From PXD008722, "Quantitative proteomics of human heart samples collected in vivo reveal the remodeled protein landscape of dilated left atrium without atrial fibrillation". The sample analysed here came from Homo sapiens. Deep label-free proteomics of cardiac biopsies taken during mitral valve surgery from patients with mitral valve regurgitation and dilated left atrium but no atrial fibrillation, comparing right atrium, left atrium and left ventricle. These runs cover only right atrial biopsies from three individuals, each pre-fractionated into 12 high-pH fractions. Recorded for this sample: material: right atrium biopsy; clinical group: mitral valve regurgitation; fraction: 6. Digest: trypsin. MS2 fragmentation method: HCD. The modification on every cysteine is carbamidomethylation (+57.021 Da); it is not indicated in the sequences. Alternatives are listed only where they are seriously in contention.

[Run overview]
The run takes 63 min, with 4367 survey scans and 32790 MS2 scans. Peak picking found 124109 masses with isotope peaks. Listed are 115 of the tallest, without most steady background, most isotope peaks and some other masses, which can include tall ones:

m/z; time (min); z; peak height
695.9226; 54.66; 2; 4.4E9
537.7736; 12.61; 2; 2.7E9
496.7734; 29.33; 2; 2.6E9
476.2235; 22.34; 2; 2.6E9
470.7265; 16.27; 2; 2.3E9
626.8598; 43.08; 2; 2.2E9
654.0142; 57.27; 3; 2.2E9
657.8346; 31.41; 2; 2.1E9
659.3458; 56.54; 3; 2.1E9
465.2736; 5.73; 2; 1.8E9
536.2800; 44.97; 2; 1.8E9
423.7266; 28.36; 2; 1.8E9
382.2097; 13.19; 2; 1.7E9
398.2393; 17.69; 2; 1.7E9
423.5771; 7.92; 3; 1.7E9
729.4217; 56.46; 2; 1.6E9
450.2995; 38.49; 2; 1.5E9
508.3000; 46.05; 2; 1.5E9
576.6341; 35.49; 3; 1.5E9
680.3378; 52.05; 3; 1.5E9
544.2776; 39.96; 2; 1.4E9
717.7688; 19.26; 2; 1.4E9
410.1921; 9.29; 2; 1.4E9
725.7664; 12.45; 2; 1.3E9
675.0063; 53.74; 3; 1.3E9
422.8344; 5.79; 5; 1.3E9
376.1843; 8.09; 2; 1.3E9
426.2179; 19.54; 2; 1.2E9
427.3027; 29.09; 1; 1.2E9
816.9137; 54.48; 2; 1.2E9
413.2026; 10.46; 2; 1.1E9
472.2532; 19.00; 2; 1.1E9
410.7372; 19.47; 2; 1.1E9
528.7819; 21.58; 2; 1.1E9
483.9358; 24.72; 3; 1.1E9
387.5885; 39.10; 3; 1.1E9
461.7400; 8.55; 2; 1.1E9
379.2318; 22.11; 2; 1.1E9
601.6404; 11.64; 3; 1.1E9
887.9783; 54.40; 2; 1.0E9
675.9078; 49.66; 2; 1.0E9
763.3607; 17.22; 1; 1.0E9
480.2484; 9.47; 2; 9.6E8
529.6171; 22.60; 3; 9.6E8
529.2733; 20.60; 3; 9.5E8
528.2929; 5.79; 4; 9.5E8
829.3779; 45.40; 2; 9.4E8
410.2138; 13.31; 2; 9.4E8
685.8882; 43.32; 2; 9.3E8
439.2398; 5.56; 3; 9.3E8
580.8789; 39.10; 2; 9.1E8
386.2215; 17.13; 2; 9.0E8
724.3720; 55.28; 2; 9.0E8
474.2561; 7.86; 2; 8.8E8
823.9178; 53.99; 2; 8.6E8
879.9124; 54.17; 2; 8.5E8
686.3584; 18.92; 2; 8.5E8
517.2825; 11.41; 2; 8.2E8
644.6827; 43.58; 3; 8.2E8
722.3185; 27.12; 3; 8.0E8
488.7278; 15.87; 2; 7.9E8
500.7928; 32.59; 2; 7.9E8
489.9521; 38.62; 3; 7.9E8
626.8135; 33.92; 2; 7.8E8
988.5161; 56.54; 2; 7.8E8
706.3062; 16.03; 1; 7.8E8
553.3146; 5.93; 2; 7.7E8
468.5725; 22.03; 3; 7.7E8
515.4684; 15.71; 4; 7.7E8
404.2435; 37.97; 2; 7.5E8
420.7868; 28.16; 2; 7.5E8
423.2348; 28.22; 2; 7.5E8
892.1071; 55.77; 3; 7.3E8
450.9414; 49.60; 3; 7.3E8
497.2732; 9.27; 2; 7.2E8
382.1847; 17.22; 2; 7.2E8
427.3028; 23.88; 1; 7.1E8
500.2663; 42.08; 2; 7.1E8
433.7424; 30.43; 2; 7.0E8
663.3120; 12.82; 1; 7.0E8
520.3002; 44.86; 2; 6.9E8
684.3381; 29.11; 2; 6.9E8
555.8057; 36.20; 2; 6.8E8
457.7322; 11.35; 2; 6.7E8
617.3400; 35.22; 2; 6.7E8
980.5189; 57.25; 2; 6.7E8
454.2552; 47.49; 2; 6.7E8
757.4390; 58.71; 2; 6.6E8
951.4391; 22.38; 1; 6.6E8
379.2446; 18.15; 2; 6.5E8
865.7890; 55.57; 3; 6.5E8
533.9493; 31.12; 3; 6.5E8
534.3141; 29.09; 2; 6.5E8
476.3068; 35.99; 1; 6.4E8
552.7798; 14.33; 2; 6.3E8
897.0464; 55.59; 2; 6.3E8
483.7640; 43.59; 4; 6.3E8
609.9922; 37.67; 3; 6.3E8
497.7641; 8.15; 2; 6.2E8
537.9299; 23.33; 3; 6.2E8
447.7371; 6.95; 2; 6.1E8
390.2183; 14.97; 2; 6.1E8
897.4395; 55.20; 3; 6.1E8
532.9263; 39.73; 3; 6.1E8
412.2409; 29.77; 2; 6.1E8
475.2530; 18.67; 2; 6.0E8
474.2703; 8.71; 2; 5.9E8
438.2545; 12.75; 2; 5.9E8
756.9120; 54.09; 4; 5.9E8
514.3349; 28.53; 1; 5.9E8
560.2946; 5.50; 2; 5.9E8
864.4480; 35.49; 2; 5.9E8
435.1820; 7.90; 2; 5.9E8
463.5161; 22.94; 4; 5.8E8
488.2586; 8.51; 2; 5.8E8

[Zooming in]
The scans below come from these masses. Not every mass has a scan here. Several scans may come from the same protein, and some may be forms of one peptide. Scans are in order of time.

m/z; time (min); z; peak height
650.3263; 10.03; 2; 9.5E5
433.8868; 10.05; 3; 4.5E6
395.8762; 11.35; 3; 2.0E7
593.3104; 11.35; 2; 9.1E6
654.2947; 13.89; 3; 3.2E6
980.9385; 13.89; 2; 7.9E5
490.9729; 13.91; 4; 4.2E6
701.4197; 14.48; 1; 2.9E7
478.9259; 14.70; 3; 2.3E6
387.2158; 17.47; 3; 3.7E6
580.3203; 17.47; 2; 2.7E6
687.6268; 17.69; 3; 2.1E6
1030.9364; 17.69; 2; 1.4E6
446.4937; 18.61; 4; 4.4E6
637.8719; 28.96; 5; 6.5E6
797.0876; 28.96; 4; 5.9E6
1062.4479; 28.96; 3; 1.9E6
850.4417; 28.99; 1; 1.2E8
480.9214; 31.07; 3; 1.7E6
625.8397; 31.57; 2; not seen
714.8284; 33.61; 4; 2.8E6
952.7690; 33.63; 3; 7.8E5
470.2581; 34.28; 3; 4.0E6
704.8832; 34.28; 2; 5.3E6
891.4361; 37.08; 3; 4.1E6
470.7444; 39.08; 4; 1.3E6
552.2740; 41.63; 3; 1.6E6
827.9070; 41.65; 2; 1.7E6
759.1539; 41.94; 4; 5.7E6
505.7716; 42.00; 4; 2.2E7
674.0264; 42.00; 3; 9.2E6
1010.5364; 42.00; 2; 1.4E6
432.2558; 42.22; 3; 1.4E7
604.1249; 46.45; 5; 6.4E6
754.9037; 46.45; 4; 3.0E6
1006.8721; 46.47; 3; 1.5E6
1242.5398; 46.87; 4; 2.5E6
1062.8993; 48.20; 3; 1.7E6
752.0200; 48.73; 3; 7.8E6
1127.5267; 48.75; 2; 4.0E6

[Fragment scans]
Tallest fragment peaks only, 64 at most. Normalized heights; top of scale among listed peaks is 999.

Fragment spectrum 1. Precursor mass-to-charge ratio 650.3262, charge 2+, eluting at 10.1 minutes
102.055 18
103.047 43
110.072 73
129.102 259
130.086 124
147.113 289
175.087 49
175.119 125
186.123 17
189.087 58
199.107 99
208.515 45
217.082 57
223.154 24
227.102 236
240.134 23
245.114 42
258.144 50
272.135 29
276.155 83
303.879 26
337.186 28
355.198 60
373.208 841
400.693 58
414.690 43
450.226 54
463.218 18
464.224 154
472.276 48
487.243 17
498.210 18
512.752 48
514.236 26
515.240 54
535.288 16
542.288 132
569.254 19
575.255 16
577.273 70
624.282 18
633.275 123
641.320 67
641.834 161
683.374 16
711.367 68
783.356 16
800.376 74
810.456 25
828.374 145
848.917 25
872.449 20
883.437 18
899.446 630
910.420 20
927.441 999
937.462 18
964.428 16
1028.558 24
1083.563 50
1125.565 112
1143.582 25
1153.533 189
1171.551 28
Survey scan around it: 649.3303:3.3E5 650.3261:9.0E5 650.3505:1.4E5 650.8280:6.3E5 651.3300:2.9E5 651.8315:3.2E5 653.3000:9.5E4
Fragment ions:
147.113 → y1
276.155 → y2
373.208 → y3
472.276 → y4
1083.563 → y10
542.288 → y10++
217.082 → b2
624.282 → b6
828.374 → b8
414.690 → b8++
927.441 → b9
464.224 → b9++
512.752 → b10++
1153.533 → b11
577.273 → b11++
129.102 → y1-H2O
130.086 → y1-NH3
258.144 → y2-H2O
355.198 → y3-H2O
910.420 → b9-NH3
189.087 → a2
800.376 → a8
899.446 → a9
641.320 → precursor-H2O++
199.107 → internal PE-CO
227.102 → internal PE
102.055 → immonium E
110.072 → immonium H
Call: SEGGHRGFVPEK (prob. 0.99)
Protein: Thyroid hormone receptor-associated protein 3 (THRAP3, Q9Y2W1)

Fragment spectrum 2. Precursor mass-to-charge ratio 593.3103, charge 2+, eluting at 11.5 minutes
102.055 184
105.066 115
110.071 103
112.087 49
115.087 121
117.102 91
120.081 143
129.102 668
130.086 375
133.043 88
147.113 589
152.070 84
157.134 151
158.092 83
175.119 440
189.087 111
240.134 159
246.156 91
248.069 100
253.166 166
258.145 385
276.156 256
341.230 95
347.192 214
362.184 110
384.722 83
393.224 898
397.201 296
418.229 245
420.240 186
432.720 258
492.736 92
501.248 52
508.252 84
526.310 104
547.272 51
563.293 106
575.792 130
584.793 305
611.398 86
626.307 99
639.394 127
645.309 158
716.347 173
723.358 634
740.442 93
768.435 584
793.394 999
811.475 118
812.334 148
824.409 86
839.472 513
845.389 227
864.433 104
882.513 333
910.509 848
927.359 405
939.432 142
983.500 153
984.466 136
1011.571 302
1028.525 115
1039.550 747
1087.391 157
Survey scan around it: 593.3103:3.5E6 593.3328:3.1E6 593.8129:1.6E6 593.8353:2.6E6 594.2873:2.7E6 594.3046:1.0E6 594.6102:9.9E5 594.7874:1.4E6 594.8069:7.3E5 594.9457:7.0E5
Fragment ions:
175.119 → y1
393.224 → y3
508.252 → y4
645.309 → y5
716.347 → y6
845.389 → y7
501.248 → y8++
341.230 → b3
793.394 → b7
397.201 → b7++
864.433 → b8
432.720 → b8++
158.092 → y1-NH3
984.466 → y8-NH3
492.736 → y8-NH3++
157.134 → a2
584.793 → precursor-NH3++
102.055 → immonium E
110.071 → immonium H
112.087 → immonium R-NH3
120.081 → immonium F
Call: ALREAHDAFR (prob. 0.99)
Protein: Spectrin alpha chain, non-erythrocytic 1 (SPTAN1, Q13813)

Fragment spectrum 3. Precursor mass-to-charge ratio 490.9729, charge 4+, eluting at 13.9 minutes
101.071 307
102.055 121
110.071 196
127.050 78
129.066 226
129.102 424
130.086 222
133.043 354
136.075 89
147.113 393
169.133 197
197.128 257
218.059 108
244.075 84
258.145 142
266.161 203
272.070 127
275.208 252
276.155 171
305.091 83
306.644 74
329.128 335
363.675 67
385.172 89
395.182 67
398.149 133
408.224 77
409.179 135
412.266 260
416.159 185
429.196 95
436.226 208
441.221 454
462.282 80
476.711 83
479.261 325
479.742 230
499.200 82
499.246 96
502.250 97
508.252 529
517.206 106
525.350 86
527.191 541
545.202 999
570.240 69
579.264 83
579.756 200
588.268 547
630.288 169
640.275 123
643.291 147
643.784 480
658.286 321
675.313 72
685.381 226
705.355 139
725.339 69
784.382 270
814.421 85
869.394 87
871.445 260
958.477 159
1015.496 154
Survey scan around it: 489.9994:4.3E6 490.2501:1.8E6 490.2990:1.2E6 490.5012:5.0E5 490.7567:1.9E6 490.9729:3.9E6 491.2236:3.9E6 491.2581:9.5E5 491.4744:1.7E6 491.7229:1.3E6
Fragment ions:
147.113 → y1
275.208 → y2
412.266 → y3
525.350 → y4
685.381 → y5
814.421 → y6
871.445 → y7
436.226 → y7++
958.477 → y8
479.742 → y8++
1015.496 → y9
508.252 → y9++
588.268 → y10++
329.128 → b3
416.159 → b4
545.202 → b5
658.286 → b6
129.102 → y1-H2O
130.086 → y1-NH3
499.246 → y9-H2O++
579.264 → y10-H2O++
579.756 → y10-NH3++
643.291 → y11-H2O++
643.784 → y11-NH3++
398.149 → b4-H2O
527.191 → b5-H2O
640.275 → b6-H2O
133.043 → a1
517.206 → a5
630.288 → a6
218.059 → internal CG
266.161 → internal HK
305.091 → internal CGS
385.172 → internal PASE
101.071 → immonium Q
102.055 → immonium E
110.071 → immonium H
Call: CPASEIQCGSGECIHKK (prob. 0.98)
Protein: Very low-density lipoprotein receptor (VLDLR, P98155)

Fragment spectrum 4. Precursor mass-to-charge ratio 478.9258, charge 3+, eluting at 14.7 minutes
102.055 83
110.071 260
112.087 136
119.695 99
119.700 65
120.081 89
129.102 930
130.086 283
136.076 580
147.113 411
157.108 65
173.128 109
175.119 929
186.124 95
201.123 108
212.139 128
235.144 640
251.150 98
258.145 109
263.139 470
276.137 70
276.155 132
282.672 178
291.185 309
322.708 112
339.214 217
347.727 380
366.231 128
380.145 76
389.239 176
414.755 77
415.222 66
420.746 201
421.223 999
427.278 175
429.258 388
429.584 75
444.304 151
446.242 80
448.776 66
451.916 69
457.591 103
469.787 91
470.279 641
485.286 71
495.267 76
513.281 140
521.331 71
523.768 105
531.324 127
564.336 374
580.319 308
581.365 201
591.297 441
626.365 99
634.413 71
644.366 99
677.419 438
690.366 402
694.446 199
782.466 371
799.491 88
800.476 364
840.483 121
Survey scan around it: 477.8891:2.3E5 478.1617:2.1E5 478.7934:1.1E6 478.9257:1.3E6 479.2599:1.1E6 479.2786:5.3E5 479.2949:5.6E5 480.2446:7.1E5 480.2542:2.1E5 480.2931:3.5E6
Fragment ions:
147.113 → y1
276.155 → y2
389.239 → y3
591.297 → y5
690.366 → y6
495.267 → y9++
644.366 → y12++
276.137 → b2
446.242 → b4
523.768 → b10++
129.102 → y1-H2O
130.086 → y1-NH3
258.145 → y2-H2O
212.139 → b2-CH4SO
457.591 → precursor-CH4SO+++
102.055 → immonium E
Call: M[Oxidation]KGLNGKVSDLEK (prob. 0.99)
Protein: Spectrin alpha chain, non-erythrocytic 1 (SPTAN1, Q13813)
Probably co-isolated: VYLHLRR, charge 2, m/z 478.79; its peaks: y1 175.119, b2 263.139, y3 444.304, b4 513.281, y4 581.365, b5 626.365, y5 694.446, b6 782.466

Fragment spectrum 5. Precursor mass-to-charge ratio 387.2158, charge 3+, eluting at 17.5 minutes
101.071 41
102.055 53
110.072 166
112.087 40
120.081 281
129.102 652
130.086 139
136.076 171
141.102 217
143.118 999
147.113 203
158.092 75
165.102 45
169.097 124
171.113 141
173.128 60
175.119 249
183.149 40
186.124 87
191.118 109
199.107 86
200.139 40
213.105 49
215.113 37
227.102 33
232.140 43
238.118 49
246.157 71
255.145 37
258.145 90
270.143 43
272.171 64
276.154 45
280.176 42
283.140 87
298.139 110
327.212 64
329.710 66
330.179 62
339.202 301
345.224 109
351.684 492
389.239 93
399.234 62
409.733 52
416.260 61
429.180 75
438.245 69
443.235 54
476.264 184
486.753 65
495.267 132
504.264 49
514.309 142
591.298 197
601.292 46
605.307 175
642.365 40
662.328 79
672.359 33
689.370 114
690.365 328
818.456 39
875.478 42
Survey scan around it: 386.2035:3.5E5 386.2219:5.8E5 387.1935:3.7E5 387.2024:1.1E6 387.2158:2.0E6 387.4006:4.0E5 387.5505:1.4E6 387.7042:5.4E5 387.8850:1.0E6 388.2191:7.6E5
Compared with scan 4, this peptide measures about 275.13 Da lighter. The peaks in common include scan 4's y1, y2, y3, y5, y6 and y9++. Shifted by that mass: that scan's b4 to 171.113 (b2 here).
Fragment ions:
147.113 → y1
276.154 → y2
389.239 → y3
504.264 → y4
591.298 → y5
690.365 → y6
818.456 → y7
409.733 → y7++
875.478 → y8
438.245 → y8++
495.267 → y9++
171.113 → b2
129.102 → y1-H2O
130.086 → y1-NH3
258.145 → y2-H2O
672.359 → y6-H2O
486.753 → y9-NH3++
143.118 → a2
399.234 → internal NGKV
102.055 → immonium E
Call: GLNGKVSDLEK (prob. 0.99)
Protein: Spectrin alpha chain, non-erythrocytic 1 (SPTAN1, Q13813)

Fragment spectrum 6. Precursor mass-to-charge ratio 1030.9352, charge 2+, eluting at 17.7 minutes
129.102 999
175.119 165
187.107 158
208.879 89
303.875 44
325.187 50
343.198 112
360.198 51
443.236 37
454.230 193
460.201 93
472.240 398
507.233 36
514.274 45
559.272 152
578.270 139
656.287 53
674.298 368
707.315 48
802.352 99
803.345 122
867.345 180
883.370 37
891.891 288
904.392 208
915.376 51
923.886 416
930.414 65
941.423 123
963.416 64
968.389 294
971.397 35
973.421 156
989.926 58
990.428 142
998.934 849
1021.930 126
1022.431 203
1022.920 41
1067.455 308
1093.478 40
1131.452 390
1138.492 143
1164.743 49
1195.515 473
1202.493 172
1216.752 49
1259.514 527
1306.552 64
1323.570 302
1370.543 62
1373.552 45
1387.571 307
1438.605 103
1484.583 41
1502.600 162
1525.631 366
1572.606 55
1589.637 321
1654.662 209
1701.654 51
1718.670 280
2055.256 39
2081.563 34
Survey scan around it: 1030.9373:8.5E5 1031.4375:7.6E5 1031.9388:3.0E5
Fragment ions:
175.119 → y1
360.198 → y3
507.233 → y4
578.270 → y5
707.315 → y6
867.345 → y7
968.389 → y8
1131.452 → y9
1202.493 → y10
1259.514 → y11
1387.571 → y12
1502.600 → y13
1589.637 → y14
1718.670 → y15
923.886 → y16++
973.421 → y17++
343.198 → b3
472.240 → b4
559.272 → b5
674.298 → b6
802.352 → b7
930.414 → b9
1093.478 → b10
443.236 → y4-CH4SO
514.274 → y5-CH4SO
803.345 → y7-CH4SO
904.392 → y8-CH4SO
1067.455 → y9-CH4SO
1138.492 → y10-CH4SO
1195.515 → y11-CH4SO
1323.570 → y12-CH4SO
1370.543 → y12-NH3
1438.605 → y13-CH4SO
1484.583 → y13-H2O
1525.631 → y14-CH4SO
1572.606 → y14-NH3
891.891 → y16-CH4SO++
915.376 → y16-NH3++
941.423 → y17-CH4SO++
325.187 → b3-H2O
454.230 → b4-H2O
656.287 → b6-H2O
187.107 → a2
998.934 → precursor-CH4SO++
1021.930 → precursor-H2O++
460.201 → internal KESD
1022.431 → precursor-H2O++ isotope
Call: DVKESDQGAYTCEAM[Oxidation]NAR (prob. 0.99)
Protein: Basement membrane-specific heparan sulfate proteoglycan core protein (HSPG2, P98160)

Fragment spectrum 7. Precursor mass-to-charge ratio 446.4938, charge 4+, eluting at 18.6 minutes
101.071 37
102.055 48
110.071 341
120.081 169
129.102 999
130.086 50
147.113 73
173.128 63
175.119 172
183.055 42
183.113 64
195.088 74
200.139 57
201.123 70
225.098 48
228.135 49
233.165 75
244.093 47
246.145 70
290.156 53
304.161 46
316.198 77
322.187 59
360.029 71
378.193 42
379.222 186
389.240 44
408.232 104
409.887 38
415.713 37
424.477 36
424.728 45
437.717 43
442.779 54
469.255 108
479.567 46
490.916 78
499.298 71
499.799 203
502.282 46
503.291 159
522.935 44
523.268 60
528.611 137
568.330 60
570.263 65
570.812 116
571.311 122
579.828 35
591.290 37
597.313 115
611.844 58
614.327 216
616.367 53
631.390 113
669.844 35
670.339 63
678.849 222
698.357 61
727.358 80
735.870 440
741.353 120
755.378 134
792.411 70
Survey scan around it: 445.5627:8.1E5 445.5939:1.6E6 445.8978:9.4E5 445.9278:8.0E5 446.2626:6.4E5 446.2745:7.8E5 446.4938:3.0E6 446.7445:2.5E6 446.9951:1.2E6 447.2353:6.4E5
Fragment ions:
175.119 → y1
322.187 → y2
469.255 → y3
597.313 → y4
502.282 → y7++
570.812 → y8++
614.327 → y9++
409.887 → y9+++
678.849 → y10++
735.870 → y11++
490.916 → y11+++
792.411 → y12++
528.611 → y12+++
571.311 → y13+++
200.139 → b2
669.844 → y10-H2O++
670.339 → y10-NH3++
727.358 → y11-NH3++
183.113 → b2-NH3
225.098 → internal SH
228.135 → internal LN
244.093 → internal NE
101.071 → immonium Q
102.055 → immonium E
110.071 → immonium H
120.081 → immonium F
Call: AKLNESHRLHQFFR (prob. 0.99)
Protein: Spectrin alpha chain, non-erythrocytic 1 (SPTAN1, Q13813)

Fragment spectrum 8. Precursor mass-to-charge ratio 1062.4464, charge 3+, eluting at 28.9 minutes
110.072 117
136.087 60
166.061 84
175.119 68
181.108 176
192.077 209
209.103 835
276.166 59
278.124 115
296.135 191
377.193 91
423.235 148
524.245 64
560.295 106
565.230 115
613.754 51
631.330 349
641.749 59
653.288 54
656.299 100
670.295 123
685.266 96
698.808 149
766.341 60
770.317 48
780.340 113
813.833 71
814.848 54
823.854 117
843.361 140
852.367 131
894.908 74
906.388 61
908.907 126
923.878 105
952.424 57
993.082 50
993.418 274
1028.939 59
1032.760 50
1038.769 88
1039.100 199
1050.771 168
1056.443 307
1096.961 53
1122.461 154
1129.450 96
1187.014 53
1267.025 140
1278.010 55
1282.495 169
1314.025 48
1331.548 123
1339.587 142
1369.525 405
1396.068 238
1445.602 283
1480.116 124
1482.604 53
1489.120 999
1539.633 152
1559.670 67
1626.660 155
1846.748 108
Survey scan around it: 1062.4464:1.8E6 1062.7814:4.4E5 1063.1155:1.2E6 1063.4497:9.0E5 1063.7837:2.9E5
Fragment ions:
175.119 → y1
276.166 → y2
423.235 → y3
560.295 → y4
631.330 → y5
906.388 → y7
993.418 → y8
1122.461 → y9
1282.495 → y10
641.749 → y10++
1369.525 → y11
685.266 → y11++
1482.604 → y12
1539.633 → y13
770.317 → y13++
1626.660 → y14
813.833 → y14++
1846.748 → y16
923.878 → y16++
1028.939 → y18++
1187.014 → y20++
1267.025 → y21++
1331.548 → y22++
1396.068 → y23++
1445.602 → y24++
1489.120 → y25++
993.082 → y25+++
1038.769 → y26+++
209.103 → b2
296.135 → b3
524.245 → b5
653.288 → b6
1129.450 → b9
565.230 → b9++
613.754 → b10++
1339.587 → b11
670.295 → b11++
698.808 → b12++
1559.670 → b13
780.340 → b13++
823.854 → b14++
852.367 → b15++
908.907 → b16++
952.424 → b17++
1096.961 → b19++
1278.010 → b22++
1480.116 → y25-H2O++
278.124 → b3-H2O
377.193 → b4-H2O
814.848 → b14-H2O++
843.361 → b15-H2O++
181.108 → a2
1056.443 → precursor-H2O+++
110.072 → immonium H
1039.100 → y26+++ isotope
Call: AHSVEECRCPIGYSGLSCESCDAHFTR (prob. 0.99)
Protein: Basement membrane-specific heparan sulfate proteoglycan core protein (HSPG2, P98160)

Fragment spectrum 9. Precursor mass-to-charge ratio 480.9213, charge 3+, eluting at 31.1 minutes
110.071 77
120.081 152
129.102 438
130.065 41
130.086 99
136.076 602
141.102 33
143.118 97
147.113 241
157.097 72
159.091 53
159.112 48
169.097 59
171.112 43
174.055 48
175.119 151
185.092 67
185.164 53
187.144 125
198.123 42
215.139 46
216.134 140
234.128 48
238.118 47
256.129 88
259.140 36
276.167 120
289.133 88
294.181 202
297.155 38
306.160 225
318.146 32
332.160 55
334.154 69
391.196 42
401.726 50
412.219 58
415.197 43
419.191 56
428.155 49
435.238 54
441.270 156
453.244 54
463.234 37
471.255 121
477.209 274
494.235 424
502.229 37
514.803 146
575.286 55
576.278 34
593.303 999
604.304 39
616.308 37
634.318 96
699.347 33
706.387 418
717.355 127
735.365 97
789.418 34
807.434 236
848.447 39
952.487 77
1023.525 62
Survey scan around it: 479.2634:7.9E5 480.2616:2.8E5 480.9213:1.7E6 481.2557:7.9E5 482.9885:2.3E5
Fragment ions:
175.119 → y1
276.167 → y2
494.235 → y3
593.303 → y4
297.155 → y4++
706.387 → y5
807.434 → y6
216.134 → b2
471.255 → b5
634.318 → b6
735.365 → b7
848.447 → b8
259.140 → y2-NH3
477.209 → y3-NH3
576.278 → y4-NH3
789.418 → y6-H2O
952.487 → y7-H2O
1023.525 → y8-H2O
604.304 → y10-H2O++
198.123 → b2-H2O
453.244 → b5-H2O
616.308 → b6-H2O
717.355 → b7-H2O
141.102 → internal PA-CO
157.097 → internal SP-CO
169.097 → internal PA
185.092 → internal SP
187.144 → internal TL-CO
215.139 → internal TL
238.118 → internal SPA-H2O
256.129 → internal SPA
318.146 → internal VW[Dioxidation]
332.160 → internal PAY
419.191 → internal VW[Dioxidation]T
136.076 → immonium Y
159.091 → immonium W
Call: SKSPAYTLVW[Dioxidation]TR (prob. 0.90)
Protein: Basement membrane-specific heparan sulfate proteoglycan core protein (HSPG2, P98160)

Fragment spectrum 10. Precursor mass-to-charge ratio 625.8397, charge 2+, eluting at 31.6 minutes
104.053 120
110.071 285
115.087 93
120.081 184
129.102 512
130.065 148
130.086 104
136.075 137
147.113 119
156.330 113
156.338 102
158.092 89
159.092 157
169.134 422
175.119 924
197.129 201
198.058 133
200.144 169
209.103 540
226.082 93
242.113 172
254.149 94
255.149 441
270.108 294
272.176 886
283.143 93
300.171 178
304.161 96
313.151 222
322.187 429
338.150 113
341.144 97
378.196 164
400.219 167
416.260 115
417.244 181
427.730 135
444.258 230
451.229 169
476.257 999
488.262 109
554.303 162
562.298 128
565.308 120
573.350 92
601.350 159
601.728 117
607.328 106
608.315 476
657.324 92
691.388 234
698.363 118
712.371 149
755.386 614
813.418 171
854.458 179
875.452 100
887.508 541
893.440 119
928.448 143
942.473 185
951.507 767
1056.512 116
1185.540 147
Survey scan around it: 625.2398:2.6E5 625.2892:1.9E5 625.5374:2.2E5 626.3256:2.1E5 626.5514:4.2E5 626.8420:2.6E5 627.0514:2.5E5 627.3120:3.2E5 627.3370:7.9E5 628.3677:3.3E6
Fragment ions:
147.113 → y1
698.363 → y6
755.386 → y7
378.196 → y7++
854.458 → y8
427.730 → y8++
951.507 → y9
476.257 → y9++
300.171 → b2
129.102 → y1-H2O
130.086 → y1-NH3
691.388 → y7-CH4SO
887.508 → y9-CH4SO
444.258 → y9-CH4SO++
272.176 → a2
254.149 → internal PVG
488.262 → internal PVGPH
104.053 → immonium M
110.071 → immonium H
159.092 → immonium W
Call: WLPVGPHIM[Oxidation]GK (prob. 0.99)
Protein: Thiol S-methyltransferase TMT1B (TMT1B, Q6UX53)

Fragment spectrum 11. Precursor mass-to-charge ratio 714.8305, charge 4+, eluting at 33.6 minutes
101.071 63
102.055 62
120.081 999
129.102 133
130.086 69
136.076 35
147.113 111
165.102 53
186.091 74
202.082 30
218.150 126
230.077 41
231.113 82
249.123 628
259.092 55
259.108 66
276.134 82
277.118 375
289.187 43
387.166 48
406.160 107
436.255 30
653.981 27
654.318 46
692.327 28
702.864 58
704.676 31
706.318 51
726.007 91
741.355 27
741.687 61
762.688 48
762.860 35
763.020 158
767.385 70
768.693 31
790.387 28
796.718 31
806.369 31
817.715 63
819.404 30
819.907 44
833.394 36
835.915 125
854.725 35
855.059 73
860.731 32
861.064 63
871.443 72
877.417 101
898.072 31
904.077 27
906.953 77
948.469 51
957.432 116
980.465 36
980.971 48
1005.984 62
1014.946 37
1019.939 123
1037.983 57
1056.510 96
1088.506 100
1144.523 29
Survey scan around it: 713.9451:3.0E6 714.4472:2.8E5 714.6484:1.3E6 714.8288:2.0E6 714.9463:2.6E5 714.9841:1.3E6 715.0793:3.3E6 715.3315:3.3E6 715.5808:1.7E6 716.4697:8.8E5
Fragment ions:
147.113 → y1
218.150 → y2
289.187 → y3
436.255 → y4
702.864 → y12++
767.385 → y13++
835.915 → y14++
906.953 → y16++
980.465 → y17++
653.981 → y17+++
1037.983 → y18++
692.327 → y18+++
1088.506 → y19++
726.007 → y19+++
768.693 → y20+++
817.715 → y21+++
860.731 → y22+++
277.118 → b2
406.160 → b3
129.102 → y1-H2O
130.086 → y1-NH3
948.469 → y17-CH4SO++
1005.984 → y18-CH4SO++
1056.510 → y19-CH4SO++
259.108 → b2-H2O
249.123 → a2
259.092 → internal EE
276.134 → internal FQ
101.071 → immonium Q
102.055 → immonium E
120.081 → immonium F
654.318 → y17+++ isotope
861.064 → y22+++ isotope
980.971 → y17++ isotope
Call: FEEFQTDM[Oxidation]AAHEERVNEVNQFAAK (prob. 0.99)
Protein: Spectrin alpha chain, non-erythrocytic 1 (SPTAN1, Q13813)

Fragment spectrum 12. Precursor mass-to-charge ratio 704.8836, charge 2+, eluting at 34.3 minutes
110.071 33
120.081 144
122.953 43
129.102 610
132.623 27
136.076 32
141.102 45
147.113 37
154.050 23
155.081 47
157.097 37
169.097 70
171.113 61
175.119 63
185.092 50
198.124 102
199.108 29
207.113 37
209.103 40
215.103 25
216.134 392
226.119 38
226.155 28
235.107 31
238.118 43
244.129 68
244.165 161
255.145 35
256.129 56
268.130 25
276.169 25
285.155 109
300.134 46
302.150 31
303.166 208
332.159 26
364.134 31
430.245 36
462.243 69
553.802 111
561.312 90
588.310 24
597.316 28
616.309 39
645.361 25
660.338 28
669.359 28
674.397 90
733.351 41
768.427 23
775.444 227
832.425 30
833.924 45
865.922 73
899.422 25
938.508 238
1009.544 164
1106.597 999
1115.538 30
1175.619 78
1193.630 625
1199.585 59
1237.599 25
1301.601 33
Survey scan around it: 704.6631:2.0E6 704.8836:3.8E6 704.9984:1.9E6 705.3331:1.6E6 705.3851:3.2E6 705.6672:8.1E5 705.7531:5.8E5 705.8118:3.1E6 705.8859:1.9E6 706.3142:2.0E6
Relative to scan 9, the neutral mass is about 31.99 Da lighter. Shared peaks include scan 9's b2, y1 and y2. Shifted by that mass: scan 9's y3 to 462.243, y4 to 561.312, y5 to 674.397, y6 to 775.444.
Fragment ions:
175.119 → y1
276.169 → y2
462.243 → y3
561.312 → y4
674.397 → y5
775.444 → y6
938.508 → y7
1009.544 → y8
1106.597 → y9
553.802 → y9++
1193.630 → y10
597.316 → y10++
216.134 → b2
303.166 → b3
1175.619 → y10-H2O
588.310 → y10-H2O++
198.124 → b2-H2O
199.108 → b2-NH3
285.155 → b3-H2O
616.309 → b6-H2O
141.102 → internal PA-CO
157.097 → internal SP-CO
169.097 → internal PA
185.092 → internal SP
207.113 → internal AY-CO
235.107 → internal AY
238.118 → internal SPA-H2O
256.129 → internal SPA
332.159 → internal PAY
645.361 → internal PAYTLV
136.076 → immonium Y
Call: SKSPAYTLVWTR (prob. 0.99)
Protein: Basement membrane-specific heparan sulfate proteoglycan core protein (HSPG2, P98160)

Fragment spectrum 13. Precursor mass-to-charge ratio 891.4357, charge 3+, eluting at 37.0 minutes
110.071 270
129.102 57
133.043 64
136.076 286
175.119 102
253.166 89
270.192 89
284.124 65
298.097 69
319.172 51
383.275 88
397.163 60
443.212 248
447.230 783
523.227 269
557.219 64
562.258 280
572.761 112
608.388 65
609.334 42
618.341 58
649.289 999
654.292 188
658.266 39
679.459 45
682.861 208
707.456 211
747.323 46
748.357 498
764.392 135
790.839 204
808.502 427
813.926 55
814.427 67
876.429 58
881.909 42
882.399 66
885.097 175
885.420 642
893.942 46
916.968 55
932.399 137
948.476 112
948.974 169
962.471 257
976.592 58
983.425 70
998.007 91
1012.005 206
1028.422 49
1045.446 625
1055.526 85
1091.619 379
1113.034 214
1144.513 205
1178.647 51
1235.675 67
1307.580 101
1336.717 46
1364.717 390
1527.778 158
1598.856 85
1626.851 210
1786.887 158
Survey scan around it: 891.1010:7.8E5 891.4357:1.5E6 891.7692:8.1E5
Fragment ions:
175.119 → y1
319.172 → y3
447.230 → y5
562.258 → y6
649.289 → y7
748.357 → y8
885.420 → y9
443.212 → y9++
1045.446 → y10
523.227 → y10++
1144.513 → y11
572.761 → y11++
1307.580 → y12
654.292 → y12++
747.323 → y14++
790.839 → y15++
932.399 → y18++
270.192 → b2
383.275 → b3
608.388 → b5
707.456 → b6
808.502 → b7
976.592 → b9
1091.619 → b10
1178.647 → b11
1235.675 → b12
618.341 → b12++
1364.717 → b13
682.861 → b13++
1527.778 → b14
764.392 → b14++
1626.851 → b15
813.926 → b15++
1786.887 → b16
893.942 → b16++
962.471 → b17++
1012.005 → b18++
1055.526 → b19++
1113.034 → b20++
1028.422 → y10-NH3
253.166 → b2-NH3
609.334 → b12-H2O++
679.459 → a6
1336.717 → a13
1598.856 → a15
885.097 → precursor-H2O+++
284.124 → internal PAD
298.097 → internal CH
397.163 → internal VCH
557.219 → internal PADSGE
110.071 → immonium H
133.043 → immonium C(cam)
136.076 → immonium Y
814.427 → b15++ isotope
Call: LRIPQVTPADSGEYVCHVSN[Deamidated]GAGSR isolated at M+1 (prob. 0.90)
Protein: Basement membrane-specific heparan sulfate proteoglycan core protein (HSPG2, P98160)

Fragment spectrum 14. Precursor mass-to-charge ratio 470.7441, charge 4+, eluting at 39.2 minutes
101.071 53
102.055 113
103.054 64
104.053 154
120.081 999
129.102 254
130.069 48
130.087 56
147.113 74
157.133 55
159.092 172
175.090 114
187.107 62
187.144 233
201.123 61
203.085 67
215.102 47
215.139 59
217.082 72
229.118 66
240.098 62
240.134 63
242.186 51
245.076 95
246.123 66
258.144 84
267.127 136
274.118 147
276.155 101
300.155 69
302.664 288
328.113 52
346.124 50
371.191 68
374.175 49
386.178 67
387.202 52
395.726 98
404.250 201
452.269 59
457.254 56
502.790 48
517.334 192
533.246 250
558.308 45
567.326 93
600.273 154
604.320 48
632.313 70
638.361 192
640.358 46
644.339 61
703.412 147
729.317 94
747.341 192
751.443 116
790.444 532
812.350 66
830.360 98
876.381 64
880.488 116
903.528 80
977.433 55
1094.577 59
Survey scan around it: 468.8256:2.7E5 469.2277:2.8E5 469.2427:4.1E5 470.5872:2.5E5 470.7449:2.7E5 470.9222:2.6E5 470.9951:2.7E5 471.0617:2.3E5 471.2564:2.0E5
Fragment ions:
147.113 → y1
276.155 → y2
404.250 → y3
517.334 → y4
703.412 → y5
790.444 → y6
395.726 → y6++
903.528 → y7
452.269 → y7++
502.790 → y8++
533.246 → b4
267.127 → b4++
632.313 → b5
747.341 → b6
374.175 → b6++
876.381 → b7
977.433 → b8
129.102 → y1-H2O
130.087 → y1-NH3
258.144 → y2-H2O
130.069 → y2-NH3++
558.308 → y9-H2O++
604.320 → a5
187.107 → internal DV-CO
187.144 → internal TI-CO
201.123 → internal IS
215.102 → internal DV
215.139 → internal TI
217.082 → internal DE-CO
242.186 → internal IK
245.076 → internal DE
246.123 → internal SW-CO
274.118 → internal SW
328.113 → internal DET-H2O
346.124 → internal DET
386.178 → internal NRD
387.202 → internal ISW
102.055 → immonium E
120.081 → immonium F
159.092 → immonium W
Call: FNRDVDETISWIKEK (prob. 0.99)
Protein: Spectrin alpha chain, non-erythrocytic 1 (SPTAN1, Q13813)

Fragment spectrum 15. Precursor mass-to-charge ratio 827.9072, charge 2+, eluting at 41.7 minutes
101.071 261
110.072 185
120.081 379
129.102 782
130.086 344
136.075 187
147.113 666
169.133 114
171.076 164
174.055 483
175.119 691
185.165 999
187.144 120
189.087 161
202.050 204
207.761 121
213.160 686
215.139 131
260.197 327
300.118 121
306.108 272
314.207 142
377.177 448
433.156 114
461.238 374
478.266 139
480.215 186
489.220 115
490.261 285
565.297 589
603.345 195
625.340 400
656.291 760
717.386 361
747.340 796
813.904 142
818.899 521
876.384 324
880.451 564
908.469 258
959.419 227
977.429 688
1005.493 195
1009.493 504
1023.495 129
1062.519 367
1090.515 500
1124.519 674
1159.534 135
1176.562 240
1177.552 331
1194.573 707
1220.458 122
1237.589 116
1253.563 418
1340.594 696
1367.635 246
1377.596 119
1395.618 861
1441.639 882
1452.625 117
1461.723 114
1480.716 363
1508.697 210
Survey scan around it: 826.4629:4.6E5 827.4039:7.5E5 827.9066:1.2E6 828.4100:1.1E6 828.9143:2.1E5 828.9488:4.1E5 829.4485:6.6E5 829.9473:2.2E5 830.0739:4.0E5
Relative to scan 14, the neutral mass is about 225.15 Da lighter. The peaks in common include that scan's b6, b7, b8 and y1. Shifted by that mass: that scan's y5 to 478.266 (y3 here), y6 to 565.297 (y4 here).
Fragment ions:
147.113 → y1
260.197 → y2
478.266 → y3
565.297 → y4
908.469 → y7
1023.495 → y8
1237.589 → y10
747.340 → b6
876.384 → b7
977.429 → b8
489.220 → b8++
1090.515 → b9
1177.552 → b10
1395.618 → b11
1508.697 → b12
129.102 → y1-H2O
130.086 → y1-NH3
461.238 → y3-NH3
1005.493 → y8-H2O
959.419 → b8-H2O
480.215 → b8-H2O++
1159.534 → b10-H2O
1377.596 → b11-H2O
1062.519 → a9
818.899 → precursor-H2O++
120.081 → immonium F
Call: FNRDVDETISW[Dioxidation]IK (prob. 0.90)
Protein: Spectrin alpha chain, non-erythrocytic 1 (SPTAN1, Q13813)

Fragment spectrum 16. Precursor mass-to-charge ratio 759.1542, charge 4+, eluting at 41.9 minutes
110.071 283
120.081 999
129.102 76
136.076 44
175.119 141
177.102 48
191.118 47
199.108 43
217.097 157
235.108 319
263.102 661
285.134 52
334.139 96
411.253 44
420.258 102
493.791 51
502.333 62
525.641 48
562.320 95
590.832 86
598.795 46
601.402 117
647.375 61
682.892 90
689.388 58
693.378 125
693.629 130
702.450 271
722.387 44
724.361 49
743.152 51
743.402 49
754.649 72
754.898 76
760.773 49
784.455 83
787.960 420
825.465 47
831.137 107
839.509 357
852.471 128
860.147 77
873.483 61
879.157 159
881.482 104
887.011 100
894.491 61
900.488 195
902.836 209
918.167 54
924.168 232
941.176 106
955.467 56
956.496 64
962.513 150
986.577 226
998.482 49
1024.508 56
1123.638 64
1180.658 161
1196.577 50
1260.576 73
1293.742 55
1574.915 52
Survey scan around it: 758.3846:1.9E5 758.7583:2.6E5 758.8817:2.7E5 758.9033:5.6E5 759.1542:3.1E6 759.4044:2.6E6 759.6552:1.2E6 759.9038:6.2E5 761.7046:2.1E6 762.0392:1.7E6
Fragment ions:
175.119 → y1
502.333 → y4
601.402 → y5
702.450 → y6
839.509 → y7
420.258 → y7++
986.577 → y8
493.791 → y8++
1123.638 → y9
562.320 → y9++
1180.658 → y10
590.832 → y10++
1293.742 → y11
647.375 → y11++
682.892 → y12++
1574.915 → y14
787.960 → y14++
525.641 → y14+++
887.011 → y16++
760.773 → y20+++
784.455 → y21+++
852.471 → y23+++
881.482 → y24+++
900.488 → y25+++
924.168 → y26+++
693.378 → y26++++
962.513 → y27+++
263.102 → b2
334.139 → b3
1260.576 → b12
411.253 → y7-H2O++
1196.577 → b12-CH4SO
235.108 → a2
754.649 → precursor-NH3++++
199.108 → internal PT
285.134 → internal HF
110.071 → immonium H
120.081 → immonium F
693.629 → y26++++ isotope
754.898 → precursor-NH3++++ isotope
Call: FDAGSGM[Oxidation]ATIRHPTPLALGHFHTVTLLR isolated at M+1 (prob. 0.98)
Protein: Basement membrane-specific heparan sulfate proteoglycan core protein (HSPG2, P98160)

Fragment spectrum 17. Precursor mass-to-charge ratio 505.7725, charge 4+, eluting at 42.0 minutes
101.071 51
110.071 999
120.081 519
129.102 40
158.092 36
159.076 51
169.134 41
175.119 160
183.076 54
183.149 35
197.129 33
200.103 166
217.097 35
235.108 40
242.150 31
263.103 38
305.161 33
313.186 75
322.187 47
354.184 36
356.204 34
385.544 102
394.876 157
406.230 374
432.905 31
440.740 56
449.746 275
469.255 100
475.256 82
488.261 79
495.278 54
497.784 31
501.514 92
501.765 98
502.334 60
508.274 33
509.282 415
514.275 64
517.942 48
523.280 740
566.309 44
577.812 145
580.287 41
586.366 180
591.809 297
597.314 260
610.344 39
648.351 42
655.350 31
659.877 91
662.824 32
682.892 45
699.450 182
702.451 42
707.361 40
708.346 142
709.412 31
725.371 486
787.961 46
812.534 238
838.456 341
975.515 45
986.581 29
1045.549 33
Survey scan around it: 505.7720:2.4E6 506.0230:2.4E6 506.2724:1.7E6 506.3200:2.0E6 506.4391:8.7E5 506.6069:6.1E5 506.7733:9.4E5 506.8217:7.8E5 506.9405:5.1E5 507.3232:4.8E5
Fragment ions:
175.119 → y1
322.187 → y2
469.255 → y3
597.314 → y4
725.371 → y5
838.456 → y6
975.515 → y7
488.261 → y7++
662.824 → y10++
406.230 → b7++
449.746 → b8++
1045.549 → b9
523.280 → b9++
591.809 → b10++
394.876 → b10+++
648.351 → b11++
475.256 → b12+++
517.942 → b13+++
158.092 → y1-NH3
305.161 → y2-NH3
580.287 → y4-NH3
708.346 → y5-NH3
495.278 → b4-NH3
440.740 → b8-H2O++
514.275 → b9-H2O++
501.514 → precursor-NH3++++
200.103 → internal AQ
217.097 → internal SF-H2O
235.108 → internal SF
242.150 → internal QL
313.186 → internal AQL
356.204 → internal RAQ
101.071 → immonium Q
110.071 → immonium H
120.081 → immonium F
501.765 → precursor-NH3++++ isotope
Call: RRAQLADSFHLQQFFR (prob. 0.99)
Protein: Spectrin alpha chain, non-erythrocytic 1 (SPTAN1, Q13813)

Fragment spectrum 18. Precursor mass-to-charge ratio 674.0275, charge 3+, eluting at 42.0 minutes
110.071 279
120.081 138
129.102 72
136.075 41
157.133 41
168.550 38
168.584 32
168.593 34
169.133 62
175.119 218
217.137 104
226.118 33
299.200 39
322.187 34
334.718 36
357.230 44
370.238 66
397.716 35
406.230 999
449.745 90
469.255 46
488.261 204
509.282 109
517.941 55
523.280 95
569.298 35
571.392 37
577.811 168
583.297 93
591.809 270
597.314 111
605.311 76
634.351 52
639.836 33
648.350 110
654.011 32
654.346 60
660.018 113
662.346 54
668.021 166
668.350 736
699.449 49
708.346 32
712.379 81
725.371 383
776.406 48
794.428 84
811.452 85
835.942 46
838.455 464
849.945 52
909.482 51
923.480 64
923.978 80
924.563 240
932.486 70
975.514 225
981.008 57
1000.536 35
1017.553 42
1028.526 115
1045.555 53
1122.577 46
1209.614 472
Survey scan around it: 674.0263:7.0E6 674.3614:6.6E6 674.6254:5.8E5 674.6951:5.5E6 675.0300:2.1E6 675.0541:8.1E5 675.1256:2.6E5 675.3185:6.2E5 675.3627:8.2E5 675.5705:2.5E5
Same neutral mass as scan 17, at another charge and at about the same time. Recurring here: that scan's y1, y2, y3, y4, y5, y6, y7 and y7++.
Fragment ions:
175.119 → y1
322.187 → y2
469.255 → y3
597.314 → y4
725.371 → y5
838.455 → y6
975.514 → y7
488.261 → y7++
1122.577 → y8
1209.614 → y9
605.311 → y9++
932.486 → y15++
811.452 → b7
406.230 → b7++
449.745 → b8++
1045.555 → b9
523.280 → b9++
591.809 → b10++
648.350 → b11++
712.379 → b12++
776.406 → b13++
849.945 → b14++
923.480 → b15++
708.346 → y5-NH3
923.978 → y15-NH3++
794.428 → b7-NH3
397.716 → b7-NH3++
1028.526 → b9-NH3
583.297 → b10-NH3++
639.836 → b11-NH3++
1017.553 → a9
668.021 → precursor-H2O+++
668.350 → precursor-NH3+++
110.071 → immonium H
120.081 → immonium F
Call: RRAQLADSFHLQQFFR (prob. 0.99)
Protein: Spectrin alpha chain, non-erythrocytic 1 (SPTAN1, Q13813)

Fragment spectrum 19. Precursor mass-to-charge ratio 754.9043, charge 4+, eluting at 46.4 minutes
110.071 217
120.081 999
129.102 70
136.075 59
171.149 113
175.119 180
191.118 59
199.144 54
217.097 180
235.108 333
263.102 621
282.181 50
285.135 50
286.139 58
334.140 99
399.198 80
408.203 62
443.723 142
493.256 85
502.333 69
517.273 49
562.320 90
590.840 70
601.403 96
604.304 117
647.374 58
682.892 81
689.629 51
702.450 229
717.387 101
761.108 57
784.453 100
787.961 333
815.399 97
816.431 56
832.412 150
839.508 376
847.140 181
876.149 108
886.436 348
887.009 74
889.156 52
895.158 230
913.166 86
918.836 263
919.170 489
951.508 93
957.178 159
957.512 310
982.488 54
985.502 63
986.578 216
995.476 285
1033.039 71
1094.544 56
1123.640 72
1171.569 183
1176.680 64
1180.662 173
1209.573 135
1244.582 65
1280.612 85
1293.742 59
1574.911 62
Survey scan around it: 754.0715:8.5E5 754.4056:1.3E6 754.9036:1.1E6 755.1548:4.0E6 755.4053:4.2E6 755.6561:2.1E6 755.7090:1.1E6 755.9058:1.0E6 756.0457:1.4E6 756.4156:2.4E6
Fragment ions:
175.119 → y1
502.333 → y4
601.403 → y5
702.450 → y6
839.508 → y7
986.578 → y8
1123.640 → y9
562.320 → y9++
1180.662 → y10
1293.742 → y11
647.374 → y11++
682.892 → y12++
1574.911 → y14
787.961 → y14++
887.009 → y16++
784.453 → y21+++
847.140 → y23+++
876.149 → y24+++
895.158 → y25+++
918.836 → y26+++
957.178 → y27+++
263.102 → b2
334.140 → b3
1244.582 → b12
235.108 → a2
282.181 → internal PLA
285.135 → internal HF
110.071 → immonium H
120.081 → immonium F
919.170 → y26+++ isotope
957.512 → y27+++ isotope
Call: FDAGSGMATIRHPTPLALGHFHTVTLLR (prob. 0.99)
Protein: Basement membrane-specific heparan sulfate proteoglycan core protein (HSPG2, P98160)
Probably co-isolated: RGTGGVDTAAVADVYDISNIDR, charge 3, m/z 755.71; its peaks: y4 517.273, y5 604.304, y6 717.387, b9 815.399, y7 832.412, b10 886.436, b11 985.502, y8 995.476, y9 1094.544, b13 1171.569, y10 1209.573, y11 1280.612

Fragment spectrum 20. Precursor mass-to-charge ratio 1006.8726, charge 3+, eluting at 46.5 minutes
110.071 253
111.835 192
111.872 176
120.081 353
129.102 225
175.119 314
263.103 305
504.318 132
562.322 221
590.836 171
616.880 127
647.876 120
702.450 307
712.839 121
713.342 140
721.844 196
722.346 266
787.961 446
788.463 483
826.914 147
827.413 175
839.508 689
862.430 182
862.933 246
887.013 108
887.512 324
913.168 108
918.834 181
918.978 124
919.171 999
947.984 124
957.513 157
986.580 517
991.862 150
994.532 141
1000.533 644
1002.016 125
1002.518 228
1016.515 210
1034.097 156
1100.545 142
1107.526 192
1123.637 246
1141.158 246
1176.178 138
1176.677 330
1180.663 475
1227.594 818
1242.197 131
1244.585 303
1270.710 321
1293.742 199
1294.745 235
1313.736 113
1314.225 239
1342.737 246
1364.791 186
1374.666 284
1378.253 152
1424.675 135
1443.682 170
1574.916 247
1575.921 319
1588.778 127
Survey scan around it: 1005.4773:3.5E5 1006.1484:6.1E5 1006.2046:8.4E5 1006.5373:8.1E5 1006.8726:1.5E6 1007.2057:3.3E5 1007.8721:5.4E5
Fragment ions:
175.119 → y1
702.450 → y6
839.508 → y7
986.580 → y8
1123.637 → y9
562.322 → y9++
1180.663 → y10
590.836 → y10++
1293.742 → y11
1364.791 → y12
1574.916 → y14
787.961 → y14++
887.013 → y16++
1176.178 → y21++
918.834 → y26+++
263.103 → b2
1107.526 → b11
1244.585 → b12
721.844 → b14++
826.914 → b16++
862.430 → b17++
918.978 → b18++
1424.675 → b14-H2O
712.839 → b14-H2O++
1000.533 → precursor-NH3+++
110.071 → immonium H
120.081 → immonium F
713.342 → b14-H2O++ isotope
722.346 → b14++ isotope
788.463 → y14++ isotope
827.413 → b16++ isotope
862.933 → b17++ isotope
887.512 → y16++ isotope
919.171 → y26+++ isotope
1176.677 → y21++ isotope
1294.745 → y11 isotope
1575.921 → y14 isotope
Call: FDAGSGMATIRHPTPLALGHFHTVTLLR isolated at M+2 (prob. 0.99)
Protein: Basement membrane-specific heparan sulfate proteoglycan core protein (HSPG2, P98160)

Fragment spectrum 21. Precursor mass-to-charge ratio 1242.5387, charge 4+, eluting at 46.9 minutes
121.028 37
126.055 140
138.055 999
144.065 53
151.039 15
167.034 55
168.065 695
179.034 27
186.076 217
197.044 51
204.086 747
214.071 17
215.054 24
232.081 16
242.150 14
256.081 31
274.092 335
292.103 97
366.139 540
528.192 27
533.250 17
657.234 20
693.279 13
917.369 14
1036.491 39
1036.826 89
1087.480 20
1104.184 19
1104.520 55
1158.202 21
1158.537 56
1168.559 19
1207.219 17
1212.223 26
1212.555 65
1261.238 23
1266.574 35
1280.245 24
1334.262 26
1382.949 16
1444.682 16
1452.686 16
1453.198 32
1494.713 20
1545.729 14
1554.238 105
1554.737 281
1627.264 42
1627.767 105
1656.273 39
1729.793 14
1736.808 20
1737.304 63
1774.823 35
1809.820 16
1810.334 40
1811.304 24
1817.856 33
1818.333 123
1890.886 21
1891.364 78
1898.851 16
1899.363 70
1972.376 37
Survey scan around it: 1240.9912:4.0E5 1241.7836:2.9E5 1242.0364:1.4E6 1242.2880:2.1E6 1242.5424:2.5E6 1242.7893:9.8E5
Fragment ions:
533.250 → y4
693.279 → y5
917.369 → y7
1087.480 → y9
242.150 → b2
1168.559 → b10
138.055 → HexNAc fragment oxonium
144.065 → HexNAc fragment oxonium
168.065 → HexNAc-2H2O oxonium
186.076 → HexNAc-H2O oxonium
204.086 → HexNAc oxonium
366.139 → HexHexNAc oxonium
528.192 → Hex2HexNAc oxonium
1104.184 → Y2+++
1158.202 → Y3+++
1212.223 → Y4+++
1452.686 → Y0++
1554.238 → Y1++
1627.264 → Y1+Fuc++
1898.851 → Y5++
1104.520 → Y2+++ isotope
1158.537 → Y3+++ isotope
1212.555 → Y4+++ isotope
1453.198 → Y0++ isotope
1554.737 → Y1++ isotope
1627.767 → Y1+Fuc++ isotope
1899.363 → Y5++ isotope
Call: IQGEEIVFHDLNLTAHGISHCPTCR plus an N-glycan near 2061 Da; its composition is open, taking the precursor as the M+2 isotope peak (prob. 0.90)
Protein: Basement membrane-specific heparan sulfate proteoglycan core protein (HSPG2, P98160)

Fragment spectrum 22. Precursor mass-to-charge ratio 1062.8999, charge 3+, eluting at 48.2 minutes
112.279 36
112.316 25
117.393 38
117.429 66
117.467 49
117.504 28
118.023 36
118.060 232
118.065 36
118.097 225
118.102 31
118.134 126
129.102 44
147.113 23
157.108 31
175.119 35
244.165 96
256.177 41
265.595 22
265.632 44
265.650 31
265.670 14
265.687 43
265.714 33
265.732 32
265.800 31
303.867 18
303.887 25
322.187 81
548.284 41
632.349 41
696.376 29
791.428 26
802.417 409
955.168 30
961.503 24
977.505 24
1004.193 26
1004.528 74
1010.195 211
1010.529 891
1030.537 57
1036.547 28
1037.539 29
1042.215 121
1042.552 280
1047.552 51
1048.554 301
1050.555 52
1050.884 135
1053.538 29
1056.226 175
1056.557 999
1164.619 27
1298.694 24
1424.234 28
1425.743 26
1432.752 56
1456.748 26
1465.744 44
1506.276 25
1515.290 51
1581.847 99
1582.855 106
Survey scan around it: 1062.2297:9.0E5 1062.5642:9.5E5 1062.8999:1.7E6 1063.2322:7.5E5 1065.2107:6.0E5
Fragment ions:
175.119 → y1
322.187 → y2
548.284 → y4
1581.847 → y14
791.428 → y14++
961.503 → y17++
1010.195 → y28+++
256.177 → b2
632.349 → b12++
696.376 → b13++
802.417 → b15++
157.108 → y1-H2O
1030.537 → y18-H2O++
1456.748 → y27-NH3++
1506.276 → y28-NH3++
1056.226 → precursor-H2O+++
1056.557 → precursor-NH3+++
1010.529 → y28+++ isotope
1582.855 → y14 isotope
Call: RVPGSPTNLANRQPDFISFGLVGGRPEFR isolated at M+2 (prob. 0.90)
Protein: Basement membrane-specific heparan sulfate proteoglycan core protein (HSPG2, P98160)

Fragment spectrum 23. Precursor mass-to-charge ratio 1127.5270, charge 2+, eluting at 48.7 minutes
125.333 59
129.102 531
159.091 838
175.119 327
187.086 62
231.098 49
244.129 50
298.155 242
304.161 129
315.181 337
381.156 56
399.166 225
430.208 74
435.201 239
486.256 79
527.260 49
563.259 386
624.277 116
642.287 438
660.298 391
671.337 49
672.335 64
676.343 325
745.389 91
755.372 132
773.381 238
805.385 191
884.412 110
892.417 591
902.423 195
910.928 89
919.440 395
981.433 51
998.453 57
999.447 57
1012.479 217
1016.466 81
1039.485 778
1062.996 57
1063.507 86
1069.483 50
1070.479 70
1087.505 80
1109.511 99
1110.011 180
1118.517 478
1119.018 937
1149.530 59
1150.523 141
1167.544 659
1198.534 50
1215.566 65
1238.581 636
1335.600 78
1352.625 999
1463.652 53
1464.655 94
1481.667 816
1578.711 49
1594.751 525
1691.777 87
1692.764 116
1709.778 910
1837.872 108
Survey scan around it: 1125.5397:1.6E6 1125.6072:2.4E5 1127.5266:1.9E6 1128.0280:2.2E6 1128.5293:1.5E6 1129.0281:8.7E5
Fragment ions:
175.119 → y1
304.161 → y2
435.201 → y3
563.259 → y4
676.343 → y5
805.385 → y6
892.417 → y7
1039.485 → y8
1167.544 → y9
1238.581 → y10
1352.625 → y11
1481.667 → y12
1594.751 → y13
1709.778 → y14
1837.872 → y15
919.440 → y15++
1012.479 → y16++
1062.996 → y17++
231.098 → b2
660.298 → b5
773.381 → b6
902.423 → b7
1016.466 → b8
1087.505 → b9
1215.566 → b10
1578.711 → b13
1691.777 → b14
1149.530 → y9-H2O
1150.523 → y9-NH3
1335.600 → y11-NH3
1463.652 → y12-H2O
1692.764 → y14-NH3
910.928 → y15-NH3++
399.166 → b3-H2O
527.260 → b4-H2O
642.287 → b5-H2O
755.372 → b6-H2O
884.412 → b7-H2O
998.453 → b8-H2O
999.447 → b8-NH3
1070.479 → b9-NH3
1198.534 → b10-NH3
745.389 → a6
1118.517 → precursor-H2O++
1119.018 → precursor-NH3++
244.129 → internal KD
315.181 → internal WK
430.208 → internal WKD
486.256 → internal KDLE
159.091 → immonium W
1063.507 → y17++ isotope
1464.655 → y12-H2O isotope
Call: ETWKDLENAQFSEIQMER (prob. 0.99)
Protein: Thiol S-methyltransferase TMT1B (TMT1B, Q6UX53)

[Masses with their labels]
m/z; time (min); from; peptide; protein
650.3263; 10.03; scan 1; SEGGHRGFVPEK; THRAP3
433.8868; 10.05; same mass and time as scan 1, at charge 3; SEGGHRGFVPEK; THRAP3
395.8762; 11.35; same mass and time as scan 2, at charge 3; ALREAHDAFR; SPTAN1
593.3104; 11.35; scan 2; ALREAHDAFR; SPTAN1
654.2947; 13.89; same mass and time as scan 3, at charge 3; CPASEIQCGSGECIHKK; VLDLR
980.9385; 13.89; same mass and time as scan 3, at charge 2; CPASEIQCGSGECIHKK; VLDLR
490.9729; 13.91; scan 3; CPASEIQCGSGECIHKK; VLDLR
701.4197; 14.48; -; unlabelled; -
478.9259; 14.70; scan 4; M[Oxidation]KGLNGKVSDLEK; SPTAN1
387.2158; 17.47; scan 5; GLNGKVSDLEK; SPTAN1
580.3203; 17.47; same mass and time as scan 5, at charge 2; GLNGKVSDLEK; SPTAN1
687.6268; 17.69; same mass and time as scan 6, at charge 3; DVKESDQGAYTCEAM[Oxidation]NAR; HSPG2
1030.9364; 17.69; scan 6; DVKESDQGAYTCEAM[Oxidation]NAR; HSPG2
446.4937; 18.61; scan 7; AKLNESHRLHQFFR; SPTAN1
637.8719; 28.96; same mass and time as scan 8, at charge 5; AHSVEECRCPIGYSGLSCESCDAHFTR; HSPG2
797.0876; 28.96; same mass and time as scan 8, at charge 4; AHSVEECRCPIGYSGLSCESCDAHFTR; HSPG2
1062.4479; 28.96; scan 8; AHSVEECRCPIGYSGLSCESCDAHFTR; HSPG2
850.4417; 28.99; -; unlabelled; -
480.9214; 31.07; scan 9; SKSPAYTLVW[Dioxidation]TR; HSPG2
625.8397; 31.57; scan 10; WLPVGPHIM[Oxidation]GK; TMT1B
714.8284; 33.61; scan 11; FEEFQTDM[Oxidation]AAHEERVNEVNQFAAK; SPTAN1
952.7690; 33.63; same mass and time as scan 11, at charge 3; FEEFQTDM[Oxidation]AAHEERVNEVNQFAAK; SPTAN1
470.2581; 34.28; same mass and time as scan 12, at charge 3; SKSPAYTLVWTR; HSPG2
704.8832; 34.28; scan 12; SKSPAYTLVWTR; HSPG2
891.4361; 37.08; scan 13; LRIPQVTPADSGEYVCHVSN[Deamidated]GAGSR isolated at M+1; HSPG2
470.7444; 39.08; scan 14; FNRDVDETISWIKEK; SPTAN1
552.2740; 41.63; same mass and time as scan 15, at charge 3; FNRDVDETISW[Dioxidation]IK; SPTAN1
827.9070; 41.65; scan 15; FNRDVDETISW[Dioxidation]IK; SPTAN1
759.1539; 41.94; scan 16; FDAGSGM[Oxidation]ATIRHPTPLALGHFHTVTLLR isolated at M+1; HSPG2
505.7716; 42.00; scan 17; RRAQLADSFHLQQFFR; SPTAN1
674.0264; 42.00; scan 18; RRAQLADSFHLQQFFR; SPTAN1
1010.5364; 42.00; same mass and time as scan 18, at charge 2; RRAQLADSFHLQQFFR; SPTAN1
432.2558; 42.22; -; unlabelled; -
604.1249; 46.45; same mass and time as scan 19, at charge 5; FDAGSGMATIRHPTPLALGHFHTVTLLR; HSPG2
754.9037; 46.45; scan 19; FDAGSGMATIRHPTPLALGHFHTVTLLR; HSPG2
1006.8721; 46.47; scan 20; FDAGSGMATIRHPTPLALGHFHTVTLLR isolated at M+2; HSPG2
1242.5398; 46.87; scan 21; IQGEEIVFHDLNLTAHGISHCPTCR, glycosylated (about 2061 Da of glycan, composition uncertain), taking the precursor as the M+2 isotope peak; HSPG2
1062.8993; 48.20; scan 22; RVPGSPTNLANRQPDFISFGLVGGRPEFR isolated at M+2; HSPG2
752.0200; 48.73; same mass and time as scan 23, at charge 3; ETWKDLENAQFSEIQMER; TMT1B
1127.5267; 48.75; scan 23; ETWKDLENAQFSEIQMER; TMT1B

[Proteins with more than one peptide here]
- Scans 2, 4, 5, 7, 11, 14, 15, 17 and 18: 8 peptides of Spectrin alpha chain, non-erythrocytic 1 (SPTAN1, Q13813). These scans cover residues 191-214, 260-274, 565-580, 1758-1771, 1951-1963 and 2128-2137 of its 2472 residues.
- Scans 6, 8, 9, 12, 13, 16, 19, 20, 21 and 22: 7 peptides of Basement membrane-specific heparan sulfate proteoglycan core protein (HSPG2, P98160). These scans cover residues 468-485, 725-751, 1797-1808, 2585-2609, 3708-3764 and 3825-3849 of its 4391 residues.
- Scans 10 and 23: 2 peptides of Thiol S-methyltransferase TMT1B (TMT1B, Q6UX53). These scans cover residues 207-224 and 231-241 of its 244 residues.